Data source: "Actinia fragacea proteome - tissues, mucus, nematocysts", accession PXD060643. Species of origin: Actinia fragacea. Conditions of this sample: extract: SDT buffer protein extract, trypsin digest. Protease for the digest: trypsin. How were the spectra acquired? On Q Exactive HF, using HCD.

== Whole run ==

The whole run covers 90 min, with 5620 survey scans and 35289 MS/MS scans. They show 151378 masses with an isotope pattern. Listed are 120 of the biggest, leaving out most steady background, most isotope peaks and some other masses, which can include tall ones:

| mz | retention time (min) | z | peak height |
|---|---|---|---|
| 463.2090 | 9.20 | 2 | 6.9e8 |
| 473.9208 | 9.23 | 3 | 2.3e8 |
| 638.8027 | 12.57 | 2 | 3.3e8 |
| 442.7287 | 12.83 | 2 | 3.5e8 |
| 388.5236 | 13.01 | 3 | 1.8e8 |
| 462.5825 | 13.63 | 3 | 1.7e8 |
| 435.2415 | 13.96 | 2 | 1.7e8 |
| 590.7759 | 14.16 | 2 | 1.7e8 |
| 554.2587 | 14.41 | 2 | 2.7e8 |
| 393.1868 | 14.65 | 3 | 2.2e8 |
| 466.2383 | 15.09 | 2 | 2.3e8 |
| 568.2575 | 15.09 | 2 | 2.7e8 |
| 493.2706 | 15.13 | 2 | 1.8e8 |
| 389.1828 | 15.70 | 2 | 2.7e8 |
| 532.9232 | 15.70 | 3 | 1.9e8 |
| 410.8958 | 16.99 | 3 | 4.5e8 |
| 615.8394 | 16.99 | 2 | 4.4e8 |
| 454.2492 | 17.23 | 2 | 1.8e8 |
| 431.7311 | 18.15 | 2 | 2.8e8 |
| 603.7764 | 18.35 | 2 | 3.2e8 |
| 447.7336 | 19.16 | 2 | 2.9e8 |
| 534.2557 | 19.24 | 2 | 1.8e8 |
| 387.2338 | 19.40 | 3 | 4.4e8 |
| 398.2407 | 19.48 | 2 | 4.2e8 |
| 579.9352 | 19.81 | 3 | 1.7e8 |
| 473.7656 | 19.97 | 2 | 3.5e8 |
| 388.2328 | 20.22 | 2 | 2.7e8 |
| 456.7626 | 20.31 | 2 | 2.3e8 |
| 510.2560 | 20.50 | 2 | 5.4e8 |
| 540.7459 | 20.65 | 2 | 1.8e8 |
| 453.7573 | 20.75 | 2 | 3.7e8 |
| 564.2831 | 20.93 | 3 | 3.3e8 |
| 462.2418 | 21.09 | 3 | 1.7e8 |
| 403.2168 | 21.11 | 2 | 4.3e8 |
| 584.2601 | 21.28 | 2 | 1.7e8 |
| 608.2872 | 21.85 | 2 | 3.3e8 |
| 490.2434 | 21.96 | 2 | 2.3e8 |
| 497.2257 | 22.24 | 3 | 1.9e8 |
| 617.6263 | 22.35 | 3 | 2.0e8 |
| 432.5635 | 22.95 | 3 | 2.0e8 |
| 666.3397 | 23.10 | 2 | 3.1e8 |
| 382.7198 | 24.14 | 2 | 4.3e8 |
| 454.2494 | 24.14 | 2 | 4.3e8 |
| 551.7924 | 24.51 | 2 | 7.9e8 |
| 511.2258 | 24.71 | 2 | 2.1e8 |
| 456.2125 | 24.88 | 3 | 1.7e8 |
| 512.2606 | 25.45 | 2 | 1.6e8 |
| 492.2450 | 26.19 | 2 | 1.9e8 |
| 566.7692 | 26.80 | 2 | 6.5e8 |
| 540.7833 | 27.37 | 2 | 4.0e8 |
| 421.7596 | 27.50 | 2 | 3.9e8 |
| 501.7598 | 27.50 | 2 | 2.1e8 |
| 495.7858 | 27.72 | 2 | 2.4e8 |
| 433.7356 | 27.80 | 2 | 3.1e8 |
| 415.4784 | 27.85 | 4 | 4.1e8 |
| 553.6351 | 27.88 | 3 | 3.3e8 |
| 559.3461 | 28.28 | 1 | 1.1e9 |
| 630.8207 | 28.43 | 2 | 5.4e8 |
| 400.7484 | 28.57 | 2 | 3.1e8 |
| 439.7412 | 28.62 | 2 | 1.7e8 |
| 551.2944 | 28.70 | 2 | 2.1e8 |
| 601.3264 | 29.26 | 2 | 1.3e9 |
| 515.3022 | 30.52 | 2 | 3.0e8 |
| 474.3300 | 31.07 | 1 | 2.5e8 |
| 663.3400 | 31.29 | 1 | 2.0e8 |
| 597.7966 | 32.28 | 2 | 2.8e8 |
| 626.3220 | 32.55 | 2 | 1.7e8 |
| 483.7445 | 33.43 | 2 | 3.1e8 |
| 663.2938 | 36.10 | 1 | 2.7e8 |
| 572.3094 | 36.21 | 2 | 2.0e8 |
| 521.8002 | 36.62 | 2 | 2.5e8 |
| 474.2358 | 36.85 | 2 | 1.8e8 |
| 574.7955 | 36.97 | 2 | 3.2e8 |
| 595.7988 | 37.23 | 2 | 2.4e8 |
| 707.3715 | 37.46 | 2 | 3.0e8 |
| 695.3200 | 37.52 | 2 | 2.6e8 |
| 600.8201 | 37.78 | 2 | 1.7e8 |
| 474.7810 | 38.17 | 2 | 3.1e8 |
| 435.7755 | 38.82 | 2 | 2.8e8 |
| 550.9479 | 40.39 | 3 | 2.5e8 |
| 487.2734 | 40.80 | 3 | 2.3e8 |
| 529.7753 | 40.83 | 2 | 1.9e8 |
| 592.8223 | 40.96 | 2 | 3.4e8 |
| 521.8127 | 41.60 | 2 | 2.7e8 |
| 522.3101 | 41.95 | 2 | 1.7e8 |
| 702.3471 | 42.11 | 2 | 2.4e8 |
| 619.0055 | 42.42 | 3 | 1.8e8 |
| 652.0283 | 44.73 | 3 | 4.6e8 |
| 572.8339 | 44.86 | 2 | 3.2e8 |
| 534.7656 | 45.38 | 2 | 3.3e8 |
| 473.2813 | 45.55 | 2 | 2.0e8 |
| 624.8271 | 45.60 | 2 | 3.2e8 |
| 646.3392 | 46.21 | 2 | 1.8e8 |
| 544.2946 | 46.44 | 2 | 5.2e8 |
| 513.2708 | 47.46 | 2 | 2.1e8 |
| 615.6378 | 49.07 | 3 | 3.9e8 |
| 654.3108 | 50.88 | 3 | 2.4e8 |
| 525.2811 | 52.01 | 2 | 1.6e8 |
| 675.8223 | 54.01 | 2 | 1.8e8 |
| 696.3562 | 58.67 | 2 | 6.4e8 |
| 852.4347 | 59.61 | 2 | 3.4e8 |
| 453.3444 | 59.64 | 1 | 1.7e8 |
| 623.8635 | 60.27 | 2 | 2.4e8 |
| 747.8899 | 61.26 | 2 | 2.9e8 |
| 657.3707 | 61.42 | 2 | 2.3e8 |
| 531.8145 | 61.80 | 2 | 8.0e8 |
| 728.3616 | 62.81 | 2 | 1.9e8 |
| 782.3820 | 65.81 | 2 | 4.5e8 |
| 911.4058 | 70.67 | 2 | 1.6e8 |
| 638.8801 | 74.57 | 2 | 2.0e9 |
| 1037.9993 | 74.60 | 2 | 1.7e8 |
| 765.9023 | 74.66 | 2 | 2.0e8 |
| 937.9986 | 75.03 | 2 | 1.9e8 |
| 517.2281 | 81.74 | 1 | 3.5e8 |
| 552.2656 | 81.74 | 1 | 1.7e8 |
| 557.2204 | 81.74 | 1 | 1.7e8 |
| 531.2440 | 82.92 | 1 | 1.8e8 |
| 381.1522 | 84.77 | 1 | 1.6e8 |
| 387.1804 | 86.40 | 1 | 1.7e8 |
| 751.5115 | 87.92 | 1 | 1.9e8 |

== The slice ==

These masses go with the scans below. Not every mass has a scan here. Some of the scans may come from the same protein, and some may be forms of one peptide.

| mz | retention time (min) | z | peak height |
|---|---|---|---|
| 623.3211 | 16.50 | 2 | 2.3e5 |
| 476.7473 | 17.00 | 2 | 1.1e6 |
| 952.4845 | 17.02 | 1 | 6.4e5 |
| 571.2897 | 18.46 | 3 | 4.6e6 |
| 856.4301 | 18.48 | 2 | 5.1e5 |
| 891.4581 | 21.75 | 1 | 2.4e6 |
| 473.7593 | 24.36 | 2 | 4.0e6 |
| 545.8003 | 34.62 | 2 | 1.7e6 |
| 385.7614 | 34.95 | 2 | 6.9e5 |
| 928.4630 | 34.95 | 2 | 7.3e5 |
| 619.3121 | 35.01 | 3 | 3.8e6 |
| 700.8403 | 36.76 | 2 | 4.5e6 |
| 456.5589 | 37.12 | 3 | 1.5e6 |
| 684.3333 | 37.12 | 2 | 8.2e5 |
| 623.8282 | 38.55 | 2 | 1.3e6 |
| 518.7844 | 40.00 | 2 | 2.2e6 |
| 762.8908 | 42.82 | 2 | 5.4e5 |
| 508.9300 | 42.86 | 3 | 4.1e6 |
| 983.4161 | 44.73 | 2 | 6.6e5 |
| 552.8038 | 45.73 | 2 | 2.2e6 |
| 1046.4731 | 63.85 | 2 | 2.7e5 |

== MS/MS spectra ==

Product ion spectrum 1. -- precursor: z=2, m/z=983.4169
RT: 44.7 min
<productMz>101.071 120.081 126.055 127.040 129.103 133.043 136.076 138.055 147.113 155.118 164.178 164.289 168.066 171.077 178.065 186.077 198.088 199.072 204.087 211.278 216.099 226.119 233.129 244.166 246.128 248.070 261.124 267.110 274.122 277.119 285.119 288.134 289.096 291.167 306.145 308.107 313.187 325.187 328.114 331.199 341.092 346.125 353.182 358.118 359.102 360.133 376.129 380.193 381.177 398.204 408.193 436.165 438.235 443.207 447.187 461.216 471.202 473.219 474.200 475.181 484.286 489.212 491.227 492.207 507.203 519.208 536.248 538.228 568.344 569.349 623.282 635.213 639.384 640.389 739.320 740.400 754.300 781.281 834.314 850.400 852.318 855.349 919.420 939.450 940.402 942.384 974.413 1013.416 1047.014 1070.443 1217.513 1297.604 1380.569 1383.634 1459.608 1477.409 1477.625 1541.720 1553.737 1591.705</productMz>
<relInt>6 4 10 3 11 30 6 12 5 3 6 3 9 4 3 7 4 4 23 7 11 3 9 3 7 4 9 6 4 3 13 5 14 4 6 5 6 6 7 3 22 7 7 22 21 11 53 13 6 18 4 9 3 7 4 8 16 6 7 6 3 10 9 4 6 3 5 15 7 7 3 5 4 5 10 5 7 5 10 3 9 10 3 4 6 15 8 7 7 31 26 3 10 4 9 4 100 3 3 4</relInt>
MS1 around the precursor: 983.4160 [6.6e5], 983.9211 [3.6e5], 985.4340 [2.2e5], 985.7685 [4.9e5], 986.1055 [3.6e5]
Fragment annotation:
147.113 → y(1)+
291.167 → y(3)+
538.228 → y(5)+
754.300 → y(7)+
855.349 → y(8)+
942.384 → y(9)+
1013.416 → y(10)+
1070.443 → y(11)+
1217.513 → y(12)+
1380.569 → y(13)+
1477.625 → y(14)+
739.320 → y(14)++
216.099 → b(2)+
376.129 → b(3)+
489.212 → b(4)+
129.103 → y(1)-H2O+
1459.608 → y(14)-H2O+
198.088 → b(2)-H2O+
199.072 → b(2)-NH3+
358.118 → b(3)-H2O+
359.102 → b(3)-NH3+
471.202 → b(4)-H2O+
101.071 → a(1)+
461.216 → a(4)+
974.413 → p-H2O++
233.129 → internal PY-CO
246.128 → internal C[+57.0215]I-CO
248.070 → internal SC[+57.0215]
261.124 → internal PY
274.122 → internal C[+57.0215]I
408.193 → internal PYF
536.248 → internal PYFGA
623.282 → internal PYFGAS
120.081 → imm(F)
133.043 → imm(C(cam))
136.076 → imm(Y)
Sequence: QSC[+57.0215]IPYFGASTTDSC[+57.0215]GSK
Estimated confidence: strong
Not ruled out: n/a
Source protein: PSI domain-containing protein (LOC116306149, A0A6P8IXE6, Actinia tenebrosa)

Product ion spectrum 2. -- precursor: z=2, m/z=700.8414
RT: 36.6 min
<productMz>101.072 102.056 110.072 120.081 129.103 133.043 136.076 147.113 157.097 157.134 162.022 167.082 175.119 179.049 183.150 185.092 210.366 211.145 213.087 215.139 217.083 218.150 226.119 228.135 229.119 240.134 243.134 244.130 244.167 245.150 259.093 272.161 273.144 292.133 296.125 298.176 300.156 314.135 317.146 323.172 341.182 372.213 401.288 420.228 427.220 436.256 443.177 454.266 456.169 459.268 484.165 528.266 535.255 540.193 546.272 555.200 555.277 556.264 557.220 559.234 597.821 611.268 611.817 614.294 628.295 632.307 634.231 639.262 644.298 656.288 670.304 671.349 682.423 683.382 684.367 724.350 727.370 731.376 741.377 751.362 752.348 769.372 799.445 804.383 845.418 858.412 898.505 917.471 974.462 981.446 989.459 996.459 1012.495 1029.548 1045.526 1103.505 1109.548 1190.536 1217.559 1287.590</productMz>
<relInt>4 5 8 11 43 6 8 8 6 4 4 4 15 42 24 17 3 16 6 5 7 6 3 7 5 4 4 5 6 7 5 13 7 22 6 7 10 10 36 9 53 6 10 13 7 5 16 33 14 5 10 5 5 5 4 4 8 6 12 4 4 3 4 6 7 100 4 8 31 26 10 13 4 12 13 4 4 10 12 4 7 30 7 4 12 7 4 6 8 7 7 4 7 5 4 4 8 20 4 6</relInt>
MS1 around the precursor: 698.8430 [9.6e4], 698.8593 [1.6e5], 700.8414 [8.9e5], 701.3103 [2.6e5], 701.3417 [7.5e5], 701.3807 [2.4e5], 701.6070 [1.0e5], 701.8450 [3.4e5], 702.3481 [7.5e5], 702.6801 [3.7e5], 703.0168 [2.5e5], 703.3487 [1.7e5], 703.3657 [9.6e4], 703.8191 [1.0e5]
Fragment annotation: nothing assigned
Sequence: unknown

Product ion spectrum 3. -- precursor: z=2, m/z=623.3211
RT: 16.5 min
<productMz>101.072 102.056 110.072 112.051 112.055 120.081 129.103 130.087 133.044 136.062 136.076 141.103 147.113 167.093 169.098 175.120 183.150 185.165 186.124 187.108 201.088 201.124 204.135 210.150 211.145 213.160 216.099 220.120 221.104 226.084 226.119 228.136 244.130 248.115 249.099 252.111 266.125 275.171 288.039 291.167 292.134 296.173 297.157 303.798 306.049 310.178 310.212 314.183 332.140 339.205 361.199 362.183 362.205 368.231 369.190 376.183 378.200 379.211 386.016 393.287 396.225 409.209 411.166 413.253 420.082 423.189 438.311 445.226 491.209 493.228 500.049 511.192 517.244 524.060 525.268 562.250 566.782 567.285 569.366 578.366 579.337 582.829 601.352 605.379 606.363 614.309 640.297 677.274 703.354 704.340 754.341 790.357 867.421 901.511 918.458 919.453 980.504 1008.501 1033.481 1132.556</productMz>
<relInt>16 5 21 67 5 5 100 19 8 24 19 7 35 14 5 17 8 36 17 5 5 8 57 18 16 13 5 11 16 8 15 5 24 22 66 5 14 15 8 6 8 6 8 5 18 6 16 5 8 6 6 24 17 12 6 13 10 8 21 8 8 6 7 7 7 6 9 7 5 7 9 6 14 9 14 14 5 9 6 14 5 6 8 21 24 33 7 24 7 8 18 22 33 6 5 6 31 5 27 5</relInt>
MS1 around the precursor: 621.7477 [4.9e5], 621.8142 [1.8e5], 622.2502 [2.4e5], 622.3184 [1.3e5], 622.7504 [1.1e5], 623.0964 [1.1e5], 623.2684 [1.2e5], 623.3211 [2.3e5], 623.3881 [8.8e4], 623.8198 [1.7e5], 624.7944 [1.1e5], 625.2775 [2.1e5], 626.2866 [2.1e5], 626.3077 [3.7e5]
Fragment annotation:
147.113 → y(1)+
204.135 → y(2)+
376.183 → y(4)+
491.209 → y(5)+
562.250 → y(6)+
677.274 → y(7)+
790.357 → y(8)+
918.458 → y(9)+
1033.481 → y(10)+
517.244 → y(10)++
1132.556 → y(11)+
566.782 → y(11)++
213.160 → b(2)+
569.366 → b(5)+
129.103 → y(1)-H2O+
130.087 → y(1)-NH3+
186.124 → y(2)-H2O+
187.108 → y(2)-NH3+
310.178 → b(3)-H2O+
185.165 → a(2)+
614.309 → p-H2O++
Sequence: LVDKIDAN[+0.9840]GDGK
Estimated confidence: very strong
Not ruled out: n/a
Source protein: Reticulocalbin-3 (LOC116296008, A0A6P8HWS6, Actinia tenebrosa)

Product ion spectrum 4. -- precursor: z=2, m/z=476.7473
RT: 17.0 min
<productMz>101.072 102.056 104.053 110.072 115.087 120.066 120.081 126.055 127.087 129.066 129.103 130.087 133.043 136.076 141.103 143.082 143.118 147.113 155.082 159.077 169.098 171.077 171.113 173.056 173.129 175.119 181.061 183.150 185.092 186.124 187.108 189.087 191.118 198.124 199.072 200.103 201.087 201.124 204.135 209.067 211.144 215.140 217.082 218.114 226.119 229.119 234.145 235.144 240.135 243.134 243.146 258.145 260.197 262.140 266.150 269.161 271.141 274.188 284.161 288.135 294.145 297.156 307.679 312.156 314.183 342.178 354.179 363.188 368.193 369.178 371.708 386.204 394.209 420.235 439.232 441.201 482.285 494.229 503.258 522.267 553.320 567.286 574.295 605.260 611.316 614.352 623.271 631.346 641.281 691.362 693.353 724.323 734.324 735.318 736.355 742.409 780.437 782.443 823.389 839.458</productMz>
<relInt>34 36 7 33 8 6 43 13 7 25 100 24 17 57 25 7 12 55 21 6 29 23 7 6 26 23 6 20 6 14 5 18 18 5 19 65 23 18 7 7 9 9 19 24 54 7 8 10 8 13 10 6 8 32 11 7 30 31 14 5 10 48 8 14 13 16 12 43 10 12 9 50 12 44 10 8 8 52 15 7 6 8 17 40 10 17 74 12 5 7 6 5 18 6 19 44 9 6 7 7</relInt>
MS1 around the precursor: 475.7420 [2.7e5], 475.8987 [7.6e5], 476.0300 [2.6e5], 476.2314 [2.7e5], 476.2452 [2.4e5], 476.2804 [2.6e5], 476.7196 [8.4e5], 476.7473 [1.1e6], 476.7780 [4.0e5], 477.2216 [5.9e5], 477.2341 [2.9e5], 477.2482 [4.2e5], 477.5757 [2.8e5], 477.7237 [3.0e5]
Fragment annotation:
218.114 → y(2)+
386.204 → y(4)+
611.316 → y(6)+
129.066 → b(2)+
200.103 → b(3)+
271.141 → b(4)+
342.178 → b(5)+
439.232 → b(6)+
567.286 → b(7)+
201.087 → y(2)-NH3+
368.193 → y(4)-H2O+
369.178 → y(4)-NH3+
101.072 → a(2)+
243.146 → a(4)+
314.183 → a(5)+
Sequence: GAAAAPQPAQA
Estimated confidence: very strong
Not ruled out: n/a
Source protein: Ribosomal protein L37 (LOC116297128, A0A6P8I926, Actinia tenebrosa)

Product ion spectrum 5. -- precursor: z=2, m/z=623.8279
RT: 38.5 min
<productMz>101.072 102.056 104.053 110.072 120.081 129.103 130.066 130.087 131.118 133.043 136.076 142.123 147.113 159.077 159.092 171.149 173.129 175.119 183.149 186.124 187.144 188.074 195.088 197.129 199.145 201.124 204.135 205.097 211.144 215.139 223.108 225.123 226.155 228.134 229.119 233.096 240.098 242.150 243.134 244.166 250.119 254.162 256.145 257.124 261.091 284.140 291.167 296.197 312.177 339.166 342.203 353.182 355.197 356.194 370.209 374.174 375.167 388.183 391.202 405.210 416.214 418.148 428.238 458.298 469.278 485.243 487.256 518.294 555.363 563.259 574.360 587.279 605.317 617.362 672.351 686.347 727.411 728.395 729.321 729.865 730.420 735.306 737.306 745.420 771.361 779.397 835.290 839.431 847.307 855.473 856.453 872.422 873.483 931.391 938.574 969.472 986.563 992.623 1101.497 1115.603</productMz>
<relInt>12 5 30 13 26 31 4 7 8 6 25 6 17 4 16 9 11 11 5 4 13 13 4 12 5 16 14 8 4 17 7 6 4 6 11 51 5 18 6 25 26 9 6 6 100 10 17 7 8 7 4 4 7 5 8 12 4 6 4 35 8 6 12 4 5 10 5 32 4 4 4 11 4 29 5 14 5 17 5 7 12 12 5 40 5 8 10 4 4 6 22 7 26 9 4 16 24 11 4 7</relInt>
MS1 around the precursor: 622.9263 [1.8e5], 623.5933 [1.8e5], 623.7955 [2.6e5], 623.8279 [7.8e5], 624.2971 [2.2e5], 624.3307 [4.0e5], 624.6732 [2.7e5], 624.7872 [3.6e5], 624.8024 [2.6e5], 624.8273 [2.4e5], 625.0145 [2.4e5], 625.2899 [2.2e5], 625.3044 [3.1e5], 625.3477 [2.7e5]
Fragment annotation:
147.113 → y(1)+
204.135 → y(2)+
291.167 → y(3)+
405.210 → y(4)+
518.294 → y(5)+
617.362 → y(6)+
745.420 → y(7)+
873.483 → y(8)+
986.563 → y(9)+
1115.603 → y(10)+
261.091 → b(2)+
374.174 → b(3)+
129.103 → y(1)-H2O+
130.087 → y(1)-NH3+
186.124 → y(2)-H2O+
388.183 → y(4)-NH3+
727.411 → y(7)-H2O+
728.395 → y(7)-NH3+
855.473 → y(8)-H2O+
856.453 → y(8)-NH3+
428.238 → y(8)-H2O++
233.096 → a(2)+
215.139 → internal EI-CO
225.123 → internal EI-H2O
228.134 → internal QV
242.150 → internal IQ
243.134 → internal EI
257.124 → internal QQ
356.194 → internal QQV
370.209 → internal IQQ
469.278 → internal IQQV
101.072 → imm(Q)
102.056 → imm(E)
104.053 → imm(M)
Sequence: MEIQQVINSGK
Estimated confidence: very strong
Not ruled out: n/a
Source protein: Malate synthase (LOC116307235, A0A6P8J861, Actinia tenebrosa)

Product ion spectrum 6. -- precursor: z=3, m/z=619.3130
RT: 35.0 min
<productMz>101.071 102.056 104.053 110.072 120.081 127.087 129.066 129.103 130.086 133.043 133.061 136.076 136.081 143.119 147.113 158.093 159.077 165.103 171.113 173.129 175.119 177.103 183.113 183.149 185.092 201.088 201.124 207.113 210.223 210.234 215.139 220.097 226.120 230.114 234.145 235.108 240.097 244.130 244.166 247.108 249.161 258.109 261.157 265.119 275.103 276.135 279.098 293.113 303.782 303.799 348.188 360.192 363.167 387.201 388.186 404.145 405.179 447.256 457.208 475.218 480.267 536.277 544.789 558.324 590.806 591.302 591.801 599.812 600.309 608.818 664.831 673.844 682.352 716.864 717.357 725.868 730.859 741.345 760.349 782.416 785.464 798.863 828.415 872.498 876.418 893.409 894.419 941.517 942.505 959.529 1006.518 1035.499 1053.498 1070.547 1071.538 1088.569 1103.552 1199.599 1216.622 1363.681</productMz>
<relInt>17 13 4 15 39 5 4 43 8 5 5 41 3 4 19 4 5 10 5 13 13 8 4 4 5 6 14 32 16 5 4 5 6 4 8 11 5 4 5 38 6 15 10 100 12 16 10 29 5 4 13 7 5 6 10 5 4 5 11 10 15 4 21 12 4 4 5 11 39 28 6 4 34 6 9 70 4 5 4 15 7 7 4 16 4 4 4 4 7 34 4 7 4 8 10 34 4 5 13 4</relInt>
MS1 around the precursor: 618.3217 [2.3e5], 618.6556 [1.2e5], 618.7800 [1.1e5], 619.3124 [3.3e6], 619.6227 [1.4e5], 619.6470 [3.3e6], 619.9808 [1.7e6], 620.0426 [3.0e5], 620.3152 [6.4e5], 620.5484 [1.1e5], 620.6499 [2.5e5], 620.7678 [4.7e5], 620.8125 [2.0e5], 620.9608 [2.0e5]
Fragment annotation:
147.113 → y(1)+
261.157 → y(2)+
348.188 → y(3)+
558.324 → y(5)+
785.464 → y(7)+
872.498 → y(8)+
959.529 → y(9)+
480.267 → y(9)++
1088.569 → y(10)+
544.789 → y(10)++
1216.622 → y(11)+
608.818 → y(11)++
682.352 → y(12)++
725.868 → y(13)++
782.416 → y(14)++
293.113 → b(2)+
129.103 → y(1)-H2O+
130.086 → y(1)-NH3+
244.130 → y(2)-NH3+
941.517 → y(9)-H2O+
942.505 → y(9)-NH3+
1071.538 → y(10)-NH3+
536.277 → y(10)-NH3++
1199.599 → y(11)-NH3+
599.812 → y(11)-H2O++
600.309 → y(11)-NH3++
673.844 → y(12)-NH3++
716.864 → y(13)-H2O++
717.357 → y(13)-NH3++
275.103 → b(2)-H2O+
388.186 → b(3)-H2O+
475.218 → b(4)-H2O+
102.056 → a(1)+
265.119 → a(2)+
159.077 → internal SA
173.129 → internal LS-CO
183.113 → internal LS-H2O
201.124 → internal LS
207.113 → internal SF-CO
230.114 → internal QE-CO
235.108 → internal SF
240.097 → internal QE-H2O
258.109 → internal QE
276.135 → internal FQ
363.167 → internal SFQ
405.179 → internal FQE
101.071 → imm(Q)
120.081 → imm(F)
136.076 → imm(Y)
Sequence: EYLSFQESSARPISNK
Estimated confidence: very strong
Not ruled out: n/a
Source protein: glutathione transferase (LOC116306842, A0A6P8IZ88, Actinia tenebrosa)

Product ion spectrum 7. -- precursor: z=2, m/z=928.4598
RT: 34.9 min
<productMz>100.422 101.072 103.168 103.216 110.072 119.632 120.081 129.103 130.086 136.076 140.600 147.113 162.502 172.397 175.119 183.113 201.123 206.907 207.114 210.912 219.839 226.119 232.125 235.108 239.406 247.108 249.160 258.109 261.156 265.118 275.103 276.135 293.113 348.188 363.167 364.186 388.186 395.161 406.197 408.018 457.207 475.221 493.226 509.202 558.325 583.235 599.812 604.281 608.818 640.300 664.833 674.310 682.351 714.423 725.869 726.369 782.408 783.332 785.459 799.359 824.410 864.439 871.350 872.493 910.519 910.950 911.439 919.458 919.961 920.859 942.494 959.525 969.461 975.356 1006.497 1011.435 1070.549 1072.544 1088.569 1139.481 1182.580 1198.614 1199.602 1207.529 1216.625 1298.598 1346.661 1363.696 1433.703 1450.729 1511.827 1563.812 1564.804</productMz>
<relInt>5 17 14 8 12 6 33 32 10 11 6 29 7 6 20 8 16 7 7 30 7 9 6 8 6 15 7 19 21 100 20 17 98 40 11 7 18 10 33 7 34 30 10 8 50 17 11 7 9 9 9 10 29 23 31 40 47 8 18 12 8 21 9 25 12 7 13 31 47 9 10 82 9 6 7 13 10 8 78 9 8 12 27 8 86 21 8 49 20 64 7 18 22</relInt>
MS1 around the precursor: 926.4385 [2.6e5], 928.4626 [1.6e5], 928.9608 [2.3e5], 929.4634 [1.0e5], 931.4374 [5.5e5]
Same neutral mass as scan 6, at another charge and at about the same time. Shared peaks include that scan's y(8)+, y(9)+, y(10)+, y(11)+, y(11)++, y(12)++, y(13)++ and y(14)++.
Fragment annotation:
147.113 → y(1)+
261.156 → y(2)+
348.188 → y(3)+
558.325 → y(5)+
714.423 → y(6)+
785.459 → y(7)+
872.493 → y(8)+
959.525 → y(9)+
1088.569 → y(10)+
1216.625 → y(11)+
608.818 → y(11)++
1363.696 → y(12)+
682.351 → y(12)++
1450.729 → y(13)+
725.869 → y(13)++
1563.812 → y(14)+
782.408 → y(14)++
293.113 → b(2)+
406.197 → b(3)+
493.226 → b(4)+
640.300 → b(5)+
1298.598 → b(11)+
129.103 → y(1)-H2O+
130.086 → y(1)-NH3+
942.494 → y(9)-NH3+
1070.549 → y(10)-H2O+
1198.614 → y(11)-H2O+
1199.602 → y(11)-NH3+
599.812 → y(11)-H2O++
1346.661 → y(12)-NH3+
1433.703 → y(13)-NH3+
275.103 → b(2)-H2O+
388.186 → b(3)-H2O+
475.221 → b(4)-H2O+
265.118 → a(2)+
919.458 → p-H2O++
183.113 → internal LS-H2O
201.123 → internal LS
207.114 → internal SF-CO
235.108 → internal SF
258.109 → internal QE
276.135 → internal FQ
363.167 → internal SFQ
364.186 → internal YLS
101.072 → imm(Q)
120.081 → imm(F)
136.076 → imm(Y)
726.369 → y(13)++ 13C
919.961 → p-H2O++ 13C
1564.804 → y(14)+ 13C
Sequence: EYLSFQESSARPISNK
Estimated confidence: strong
Not ruled out: n/a
Source protein: glutathione transferase (LOC116306842, A0A6P8IZ88, Actinia tenebrosa)

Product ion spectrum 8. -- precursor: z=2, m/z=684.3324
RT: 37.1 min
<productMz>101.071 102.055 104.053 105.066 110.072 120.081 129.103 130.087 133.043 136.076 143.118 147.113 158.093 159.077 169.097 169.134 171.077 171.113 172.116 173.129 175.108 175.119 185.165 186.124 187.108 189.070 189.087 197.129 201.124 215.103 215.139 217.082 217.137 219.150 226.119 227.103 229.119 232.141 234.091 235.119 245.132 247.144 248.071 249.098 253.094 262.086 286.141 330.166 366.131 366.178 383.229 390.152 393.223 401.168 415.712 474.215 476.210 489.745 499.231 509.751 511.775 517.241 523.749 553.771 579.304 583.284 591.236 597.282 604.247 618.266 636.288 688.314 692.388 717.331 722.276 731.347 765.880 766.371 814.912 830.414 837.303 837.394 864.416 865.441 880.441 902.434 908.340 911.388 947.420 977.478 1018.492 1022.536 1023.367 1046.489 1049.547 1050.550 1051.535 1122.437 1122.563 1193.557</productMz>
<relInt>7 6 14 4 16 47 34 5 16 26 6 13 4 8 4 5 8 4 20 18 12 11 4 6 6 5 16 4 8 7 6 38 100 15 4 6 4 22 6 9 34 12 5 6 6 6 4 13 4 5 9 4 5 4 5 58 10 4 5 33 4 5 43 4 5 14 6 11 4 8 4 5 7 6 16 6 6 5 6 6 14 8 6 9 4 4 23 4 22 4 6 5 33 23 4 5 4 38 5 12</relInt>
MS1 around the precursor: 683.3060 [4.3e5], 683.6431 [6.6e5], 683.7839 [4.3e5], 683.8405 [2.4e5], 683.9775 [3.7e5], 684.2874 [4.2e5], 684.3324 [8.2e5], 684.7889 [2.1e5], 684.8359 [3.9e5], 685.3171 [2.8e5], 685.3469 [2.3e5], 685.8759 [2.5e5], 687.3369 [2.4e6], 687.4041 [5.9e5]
Fragment annotation: nothing assigned
Sequence: unassigned

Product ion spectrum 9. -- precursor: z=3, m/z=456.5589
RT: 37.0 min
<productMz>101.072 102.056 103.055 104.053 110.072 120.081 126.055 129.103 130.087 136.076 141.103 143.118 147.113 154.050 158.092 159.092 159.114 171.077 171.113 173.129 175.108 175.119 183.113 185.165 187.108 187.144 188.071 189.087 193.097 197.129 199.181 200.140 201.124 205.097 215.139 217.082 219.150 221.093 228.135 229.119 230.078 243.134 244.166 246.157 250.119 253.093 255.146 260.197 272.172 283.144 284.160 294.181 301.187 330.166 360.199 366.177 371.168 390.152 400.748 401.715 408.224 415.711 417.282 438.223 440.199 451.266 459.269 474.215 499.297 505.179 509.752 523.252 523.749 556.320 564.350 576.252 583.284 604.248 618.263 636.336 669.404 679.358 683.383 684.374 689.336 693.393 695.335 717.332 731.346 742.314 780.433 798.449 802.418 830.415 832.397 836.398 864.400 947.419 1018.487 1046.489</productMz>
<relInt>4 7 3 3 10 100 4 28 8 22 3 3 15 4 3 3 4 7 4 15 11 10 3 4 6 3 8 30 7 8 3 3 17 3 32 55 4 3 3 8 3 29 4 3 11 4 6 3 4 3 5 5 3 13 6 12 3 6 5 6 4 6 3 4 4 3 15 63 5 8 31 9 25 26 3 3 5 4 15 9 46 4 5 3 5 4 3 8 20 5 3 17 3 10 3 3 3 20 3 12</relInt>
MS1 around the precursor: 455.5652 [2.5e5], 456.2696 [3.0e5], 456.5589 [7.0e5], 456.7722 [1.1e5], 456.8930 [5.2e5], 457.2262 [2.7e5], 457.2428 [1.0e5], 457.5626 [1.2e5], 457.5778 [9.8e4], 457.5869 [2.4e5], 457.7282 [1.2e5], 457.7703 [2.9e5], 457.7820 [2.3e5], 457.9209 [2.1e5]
Fragment annotation:
175.108 → y(2)+
217.082 → b(2)+
330.166 → b(3)+
695.335 → b(6)+
832.397 → b(7)+
947.419 → b(8)+
474.215 → b(8)++
1046.489 → b(9)+
523.749 → b(9)++
189.087 → a(2)+
366.177 → internal IDH
390.152 → internal DHH
505.179 → internal DHHD
102.056 → imm(E)
110.072 → imm(H)
120.081 → imm(F)
Sequence: SEIIDHHDVFVG
Estimated confidence: very strong
Not ruled out: n/a
Source protein: Reticulocalbin-3 (LOC116296008, A0A6P8HWS6, Actinia tenebrosa)

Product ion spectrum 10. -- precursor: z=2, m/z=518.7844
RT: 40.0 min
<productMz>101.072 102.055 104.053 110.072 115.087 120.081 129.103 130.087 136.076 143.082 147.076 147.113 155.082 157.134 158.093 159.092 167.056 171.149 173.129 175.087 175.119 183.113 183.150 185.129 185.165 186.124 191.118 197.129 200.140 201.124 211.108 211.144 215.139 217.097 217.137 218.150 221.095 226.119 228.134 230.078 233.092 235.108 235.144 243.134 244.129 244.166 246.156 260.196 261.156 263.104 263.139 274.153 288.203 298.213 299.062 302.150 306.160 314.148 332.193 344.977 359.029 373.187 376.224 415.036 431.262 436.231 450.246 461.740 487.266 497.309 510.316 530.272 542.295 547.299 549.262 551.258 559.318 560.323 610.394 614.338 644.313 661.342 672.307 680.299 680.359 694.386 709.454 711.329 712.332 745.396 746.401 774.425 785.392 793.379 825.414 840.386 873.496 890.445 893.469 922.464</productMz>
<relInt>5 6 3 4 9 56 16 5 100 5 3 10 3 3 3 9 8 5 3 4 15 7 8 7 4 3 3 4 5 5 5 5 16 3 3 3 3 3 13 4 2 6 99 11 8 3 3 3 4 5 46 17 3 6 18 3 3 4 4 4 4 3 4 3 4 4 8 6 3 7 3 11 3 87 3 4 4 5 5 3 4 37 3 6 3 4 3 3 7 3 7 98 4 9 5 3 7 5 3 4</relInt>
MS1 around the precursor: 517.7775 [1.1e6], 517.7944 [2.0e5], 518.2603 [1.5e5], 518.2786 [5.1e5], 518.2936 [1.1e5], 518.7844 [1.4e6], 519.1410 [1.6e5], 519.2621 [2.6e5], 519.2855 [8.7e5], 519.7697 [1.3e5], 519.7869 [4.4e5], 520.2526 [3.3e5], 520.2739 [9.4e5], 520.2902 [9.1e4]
Fragment annotation:
175.119 → y(1)+
288.203 → y(2)+
547.299 → y(4)+
274.153 → y(4)++
774.425 → y(7)+
873.496 → y(8)+
263.139 → b(2)+
158.093 → y(1)-NH3+
530.272 → y(4)-NH3+
302.150 → b(3)-H2O+
373.187 → b(4)-H2O+
235.144 → a(2)+
200.140 → internal VQ-CO
228.134 → internal VQ
101.072 → imm(Q)
104.053 → imm(M)
136.076 → imm(Y)
Sequence: YVGAVQMLR
Estimated confidence: weak
Not ruled out: n/a
Source protein: Sorting nexin-29-like isoform X1 (LOC116308895, A0A6P8J691, Actinia tenebrosa), if the peptide is right

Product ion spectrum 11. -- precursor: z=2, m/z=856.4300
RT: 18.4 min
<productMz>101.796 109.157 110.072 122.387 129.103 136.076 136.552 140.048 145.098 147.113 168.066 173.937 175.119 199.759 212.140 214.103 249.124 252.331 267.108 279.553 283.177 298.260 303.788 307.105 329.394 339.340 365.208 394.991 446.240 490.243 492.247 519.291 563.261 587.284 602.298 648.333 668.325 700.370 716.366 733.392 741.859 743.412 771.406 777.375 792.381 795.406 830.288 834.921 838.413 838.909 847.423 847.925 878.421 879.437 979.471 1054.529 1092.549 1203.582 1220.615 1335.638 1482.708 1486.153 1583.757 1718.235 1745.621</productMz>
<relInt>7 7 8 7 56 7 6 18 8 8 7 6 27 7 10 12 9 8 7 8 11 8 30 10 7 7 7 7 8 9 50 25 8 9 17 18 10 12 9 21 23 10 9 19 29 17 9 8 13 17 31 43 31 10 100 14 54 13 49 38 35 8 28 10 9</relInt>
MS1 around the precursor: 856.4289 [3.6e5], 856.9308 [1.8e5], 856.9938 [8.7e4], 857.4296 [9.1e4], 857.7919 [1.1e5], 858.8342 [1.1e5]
Fragment annotation:
175.119 → y(1)+
519.291 → y(4)+
648.333 → y(5)+
777.375 → y(6)+
878.421 → y(7)+
979.471 → y(8)+
490.243 → y(8)++
1092.549 → y(9)+
1220.615 → y(10)+
1335.638 → y(11)+
668.325 → y(11)++
1482.708 → y(12)+
741.859 → y(12)++
1583.757 → y(13)+
792.381 → y(13)++
492.247 → b(4)+
733.392 → b(6)+
1203.582 → y(10)-NH3+
212.140 → b(2)-H2O+
602.298 → b(5)-H2O+
716.366 → b(6)-NH3+
847.423 → p-H2O++
847.925 → p-NH3++
249.124 → internal TF
Sequence: KTFDQLTTEESKER
Estimated confidence: very strong
Not ruled out: n/a
Source protein: Reticulocalbin-3 (LOC116296008, A0A6P8HWS6, Actinia tenebrosa)

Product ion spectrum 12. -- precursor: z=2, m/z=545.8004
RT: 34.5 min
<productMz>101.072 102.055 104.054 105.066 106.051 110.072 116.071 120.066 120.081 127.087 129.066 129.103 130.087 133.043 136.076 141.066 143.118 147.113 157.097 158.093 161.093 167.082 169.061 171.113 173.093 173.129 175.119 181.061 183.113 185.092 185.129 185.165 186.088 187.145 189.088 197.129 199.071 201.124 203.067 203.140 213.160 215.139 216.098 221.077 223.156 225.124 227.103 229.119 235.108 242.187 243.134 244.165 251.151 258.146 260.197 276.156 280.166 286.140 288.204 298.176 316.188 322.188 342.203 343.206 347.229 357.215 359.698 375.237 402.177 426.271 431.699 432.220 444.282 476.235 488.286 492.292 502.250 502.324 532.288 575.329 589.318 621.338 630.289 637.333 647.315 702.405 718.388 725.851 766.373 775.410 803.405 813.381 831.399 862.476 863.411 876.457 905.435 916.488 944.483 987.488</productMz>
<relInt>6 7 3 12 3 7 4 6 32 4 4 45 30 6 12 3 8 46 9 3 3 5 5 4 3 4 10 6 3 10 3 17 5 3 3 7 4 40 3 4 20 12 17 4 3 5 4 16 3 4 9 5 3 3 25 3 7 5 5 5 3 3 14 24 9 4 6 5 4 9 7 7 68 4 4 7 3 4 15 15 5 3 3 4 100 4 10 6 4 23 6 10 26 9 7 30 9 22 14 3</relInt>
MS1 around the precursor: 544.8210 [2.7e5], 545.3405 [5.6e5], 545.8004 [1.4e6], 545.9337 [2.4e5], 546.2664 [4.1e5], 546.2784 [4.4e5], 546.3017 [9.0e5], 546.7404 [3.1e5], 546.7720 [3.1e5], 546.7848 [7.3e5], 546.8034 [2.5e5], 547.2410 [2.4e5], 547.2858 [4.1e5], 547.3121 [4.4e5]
Fragment annotation:
147.113 → y(1)+
260.197 → y(2)+
347.229 → y(3)+
444.282 → y(4)+
862.476 → y(7)+
488.286 → y(8)++
229.119 → b(2)+
532.288 → b(4)+
647.315 → b(5)+
831.399 → b(7)+
944.483 → b(8)+
129.103 → y(1)-H2O+
130.087 → y(1)-NH3+
242.187 → y(2)-H2O+
426.271 → y(4)-H2O+
630.289 → b(5)-NH3+
201.124 → a(2)+
803.405 → a(7)+
916.488 → a(8)+
157.097 → internal PS-CO
167.082 → internal PS-H2O
185.092 → internal PS
280.166 → internal PSL-H2O
298.176 → internal PSL
120.081 → imm(F)
Sequence: DIFRDPSLK
Estimated confidence: very strong
Not ruled out: n/a
Source protein: 60S ribosomal protein L27 (LOC116301138, A0A6P8IGQ3, Actinia tenebrosa)

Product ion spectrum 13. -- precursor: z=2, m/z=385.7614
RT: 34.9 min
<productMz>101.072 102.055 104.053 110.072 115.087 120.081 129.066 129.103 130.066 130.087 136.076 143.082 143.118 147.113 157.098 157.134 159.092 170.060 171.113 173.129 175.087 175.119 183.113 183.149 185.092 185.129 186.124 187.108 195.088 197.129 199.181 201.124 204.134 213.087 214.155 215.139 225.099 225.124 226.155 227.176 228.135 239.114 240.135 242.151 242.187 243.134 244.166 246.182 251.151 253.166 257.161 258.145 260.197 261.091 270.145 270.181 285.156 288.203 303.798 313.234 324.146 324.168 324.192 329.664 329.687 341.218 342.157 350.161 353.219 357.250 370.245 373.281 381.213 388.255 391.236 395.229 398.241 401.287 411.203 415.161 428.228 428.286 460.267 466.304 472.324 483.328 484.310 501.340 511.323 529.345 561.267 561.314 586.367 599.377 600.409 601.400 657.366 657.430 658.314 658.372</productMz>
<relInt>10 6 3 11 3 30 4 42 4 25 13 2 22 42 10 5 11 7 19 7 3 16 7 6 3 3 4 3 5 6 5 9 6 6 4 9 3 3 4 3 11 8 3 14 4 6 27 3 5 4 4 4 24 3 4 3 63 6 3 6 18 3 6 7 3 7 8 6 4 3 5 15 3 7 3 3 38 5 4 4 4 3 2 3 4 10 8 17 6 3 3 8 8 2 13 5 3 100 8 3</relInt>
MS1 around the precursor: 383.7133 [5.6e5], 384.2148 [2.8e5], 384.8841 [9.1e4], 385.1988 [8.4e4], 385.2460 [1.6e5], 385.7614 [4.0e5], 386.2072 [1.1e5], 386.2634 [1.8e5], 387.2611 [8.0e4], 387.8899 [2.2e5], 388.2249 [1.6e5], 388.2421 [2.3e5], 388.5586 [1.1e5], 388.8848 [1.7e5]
Fragment annotation:
147.113 → y(1)+
260.197 → y(2)+
373.281 → y(3)+
501.340 → y(4)+
600.409 → y(5)+
657.430 → y(6)+
171.113 → b(2)+
270.181 → b(3)+
398.241 → b(4)+
511.323 → b(5)+
129.103 → y(1)-H2O+
130.087 → y(1)-NH3+
483.328 → y(4)-H2O+
484.310 → y(4)-NH3+
381.213 → b(4)-NH3+
143.118 → a(2)+
242.187 → a(3)+
370.245 → a(4)+
285.156 → internal GVQ
341.218 → internal VQI
101.072 → imm(Q)
Sequence: LGVQILK
Estimated confidence: very weak
Not ruled out: LGVQIIK - very weak; IGVQILK - very weak
These differ only by I and L, which have the same mass.
Source protein: Uncharacterized protein LOC116305362 (LOC116305362, A0A6P8IZ92, Actinia tenebrosa)

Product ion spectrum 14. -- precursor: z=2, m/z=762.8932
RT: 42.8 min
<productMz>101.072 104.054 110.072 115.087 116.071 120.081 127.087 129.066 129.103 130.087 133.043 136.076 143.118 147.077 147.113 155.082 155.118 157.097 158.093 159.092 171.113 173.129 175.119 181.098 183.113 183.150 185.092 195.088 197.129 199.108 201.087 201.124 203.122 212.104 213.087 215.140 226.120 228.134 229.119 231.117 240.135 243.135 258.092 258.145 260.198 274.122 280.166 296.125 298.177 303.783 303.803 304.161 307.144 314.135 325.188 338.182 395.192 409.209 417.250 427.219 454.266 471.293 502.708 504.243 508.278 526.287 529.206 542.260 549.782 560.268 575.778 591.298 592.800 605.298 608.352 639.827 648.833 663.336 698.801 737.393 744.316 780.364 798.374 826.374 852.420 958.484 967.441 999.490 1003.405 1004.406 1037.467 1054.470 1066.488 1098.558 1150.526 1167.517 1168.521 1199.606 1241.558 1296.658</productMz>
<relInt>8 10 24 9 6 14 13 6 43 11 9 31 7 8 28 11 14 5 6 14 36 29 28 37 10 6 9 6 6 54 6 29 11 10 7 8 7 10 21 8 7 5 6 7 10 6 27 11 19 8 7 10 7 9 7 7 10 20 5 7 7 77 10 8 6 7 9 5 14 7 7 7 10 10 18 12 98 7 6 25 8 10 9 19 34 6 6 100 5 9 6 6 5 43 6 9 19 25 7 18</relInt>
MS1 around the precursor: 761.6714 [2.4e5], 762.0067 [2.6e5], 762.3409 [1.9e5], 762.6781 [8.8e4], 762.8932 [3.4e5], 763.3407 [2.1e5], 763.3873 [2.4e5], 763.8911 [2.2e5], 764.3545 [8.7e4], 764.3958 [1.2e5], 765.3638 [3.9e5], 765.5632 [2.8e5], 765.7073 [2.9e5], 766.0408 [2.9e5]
Fragment annotation:
147.113 → y(1)+
260.198 → y(2)+
471.293 → y(4)+
608.352 → y(5)+
737.393 → y(6)+
852.420 → y(7)+
999.490 → y(8)+
1098.558 → y(9)+
549.782 → y(9)++
1199.606 → y(10)+
1296.658 → y(11)+
648.833 → y(11)++
229.119 → b(2)+
427.219 → b(4)+
526.287 → b(5)+
129.103 → y(1)-H2O+
130.087 → y(1)-NH3+
454.266 → y(4)-NH3+
591.298 → y(10)-H2O++
639.827 → y(11)-H2O++
409.209 → b(4)-H2O+
508.278 → b(5)-H2O+
201.124 → a(2)+
298.177 → a(3)+
171.113 → internal PT-CO
181.098 → internal PT-H2O
185.092 → internal DP-CO
199.108 → internal PT
212.104 → internal PN
213.087 → internal DP
228.134 → internal NL
296.125 → internal DPT-H2O
314.135 → internal DPT
325.188 → internal PNL
529.206 → internal FDEH
560.268 → internal PTVFD
110.072 → imm(H)
120.081 → imm(F)
Sequence: LDPTVFDEHPNLK
Estimated confidence: very strong
Not ruled out: n/a
Source protein: glutathione transferase (LOC116306842, A0A6P8IZ88, Actinia tenebrosa)

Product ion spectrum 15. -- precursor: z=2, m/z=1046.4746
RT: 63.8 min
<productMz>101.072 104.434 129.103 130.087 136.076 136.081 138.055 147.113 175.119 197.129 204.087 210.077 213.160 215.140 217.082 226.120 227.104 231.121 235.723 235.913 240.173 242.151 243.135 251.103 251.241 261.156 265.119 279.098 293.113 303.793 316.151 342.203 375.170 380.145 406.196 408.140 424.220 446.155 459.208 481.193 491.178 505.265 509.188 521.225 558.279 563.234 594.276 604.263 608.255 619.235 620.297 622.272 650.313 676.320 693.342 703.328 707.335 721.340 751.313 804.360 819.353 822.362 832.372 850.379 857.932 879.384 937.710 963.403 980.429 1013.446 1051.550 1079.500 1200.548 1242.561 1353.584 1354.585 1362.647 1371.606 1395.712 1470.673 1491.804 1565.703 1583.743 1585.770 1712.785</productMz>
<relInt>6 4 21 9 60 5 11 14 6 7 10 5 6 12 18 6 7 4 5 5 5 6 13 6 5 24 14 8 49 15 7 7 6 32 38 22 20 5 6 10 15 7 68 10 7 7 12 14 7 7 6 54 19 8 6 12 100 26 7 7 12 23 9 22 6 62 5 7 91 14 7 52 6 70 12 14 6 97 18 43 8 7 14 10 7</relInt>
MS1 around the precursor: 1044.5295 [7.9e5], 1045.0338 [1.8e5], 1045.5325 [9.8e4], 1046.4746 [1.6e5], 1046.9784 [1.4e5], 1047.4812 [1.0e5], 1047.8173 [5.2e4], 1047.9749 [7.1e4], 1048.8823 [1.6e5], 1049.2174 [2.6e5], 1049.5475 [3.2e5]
Fragment annotation: nothing assigned
Sequence: no peptide assigned

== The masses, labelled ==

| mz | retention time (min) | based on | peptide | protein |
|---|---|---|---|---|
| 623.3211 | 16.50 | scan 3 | LVDKIDAN[+0.9840]GDGK | Reticulocalbin-3 (A0A6P8HWS6) |
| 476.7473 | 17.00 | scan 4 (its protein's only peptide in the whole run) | GAAAAPQPAQA | Ribosomal protein L37 (A0A6P8I926) (rests on one peptide) |
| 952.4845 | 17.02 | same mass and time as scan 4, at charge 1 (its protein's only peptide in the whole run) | GAAAAPQPAQA | Ribosomal protein L37 (A0A6P8I926) (rests on one peptide) |
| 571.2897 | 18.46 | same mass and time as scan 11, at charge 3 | KTFDQLTTEESKER | Reticulocalbin-3 (A0A6P8HWS6) |
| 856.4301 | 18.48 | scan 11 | KTFDQLTTEESKER | Reticulocalbin-3 (A0A6P8HWS6) |
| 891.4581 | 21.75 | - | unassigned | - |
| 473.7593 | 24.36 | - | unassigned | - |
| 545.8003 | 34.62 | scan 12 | DIFRDPSLK | 60S ribosomal protein L27 (A0A6P8IGQ3) |
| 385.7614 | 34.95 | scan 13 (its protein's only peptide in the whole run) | LGVQILK (I or L uncertain) | Uncharacterized protein LOC116305362 (A0A6P8IZ92) (rests on one peptide) |
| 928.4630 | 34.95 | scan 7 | EYLSFQESSARPISNK | glutathione transferase (A0A6P8IZ88) |
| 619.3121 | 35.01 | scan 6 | EYLSFQESSARPISNK | glutathione transferase (A0A6P8IZ88) |
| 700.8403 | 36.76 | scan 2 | unassigned | - |
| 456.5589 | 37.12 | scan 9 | SEIIDHHDVFVG | Reticulocalbin-3 (A0A6P8HWS6) |
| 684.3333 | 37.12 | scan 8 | unassigned | - |
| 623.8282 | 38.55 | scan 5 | MEIQQVINSGK | Malate synthase (A0A6P8J861) |
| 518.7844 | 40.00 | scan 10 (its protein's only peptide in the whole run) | YVGAVQMLR (only a guess) | Sorting nexin-29-like isoform X1 (A0A6P8J691), if the peptide is right (rests on one peptide) |
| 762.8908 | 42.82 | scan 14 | LDPTVFDEHPNLK | glutathione transferase (A0A6P8IZ88) |
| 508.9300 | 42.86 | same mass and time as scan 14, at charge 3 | LDPTVFDEHPNLK | glutathione transferase (A0A6P8IZ88) |
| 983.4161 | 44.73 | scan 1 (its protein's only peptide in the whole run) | QSC[+57.0215]IPYFGASTTDSC[+57.0215]GSK | PSI domain-containing protein (A0A6P8IXE6) (rests on one peptide) |
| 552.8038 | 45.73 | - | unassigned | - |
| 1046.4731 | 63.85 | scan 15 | unassigned | - |

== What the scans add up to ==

- Scans 3, 9 and 11: 3 peptides of Reticulocalbin-3 (LOC116296008, A0A6P8HWS6, Actinia tenebrosa). These scans cover residues 62-75, 79-90 and 309-320 of its 337 residues.
- Scans 6, 7 and 14: 2 peptides of glutathione transferase (LOC116306842, A0A6P8IZ88, Actinia tenebrosa). These scans cover residues 172-184 and 198-213 of its 227 residues.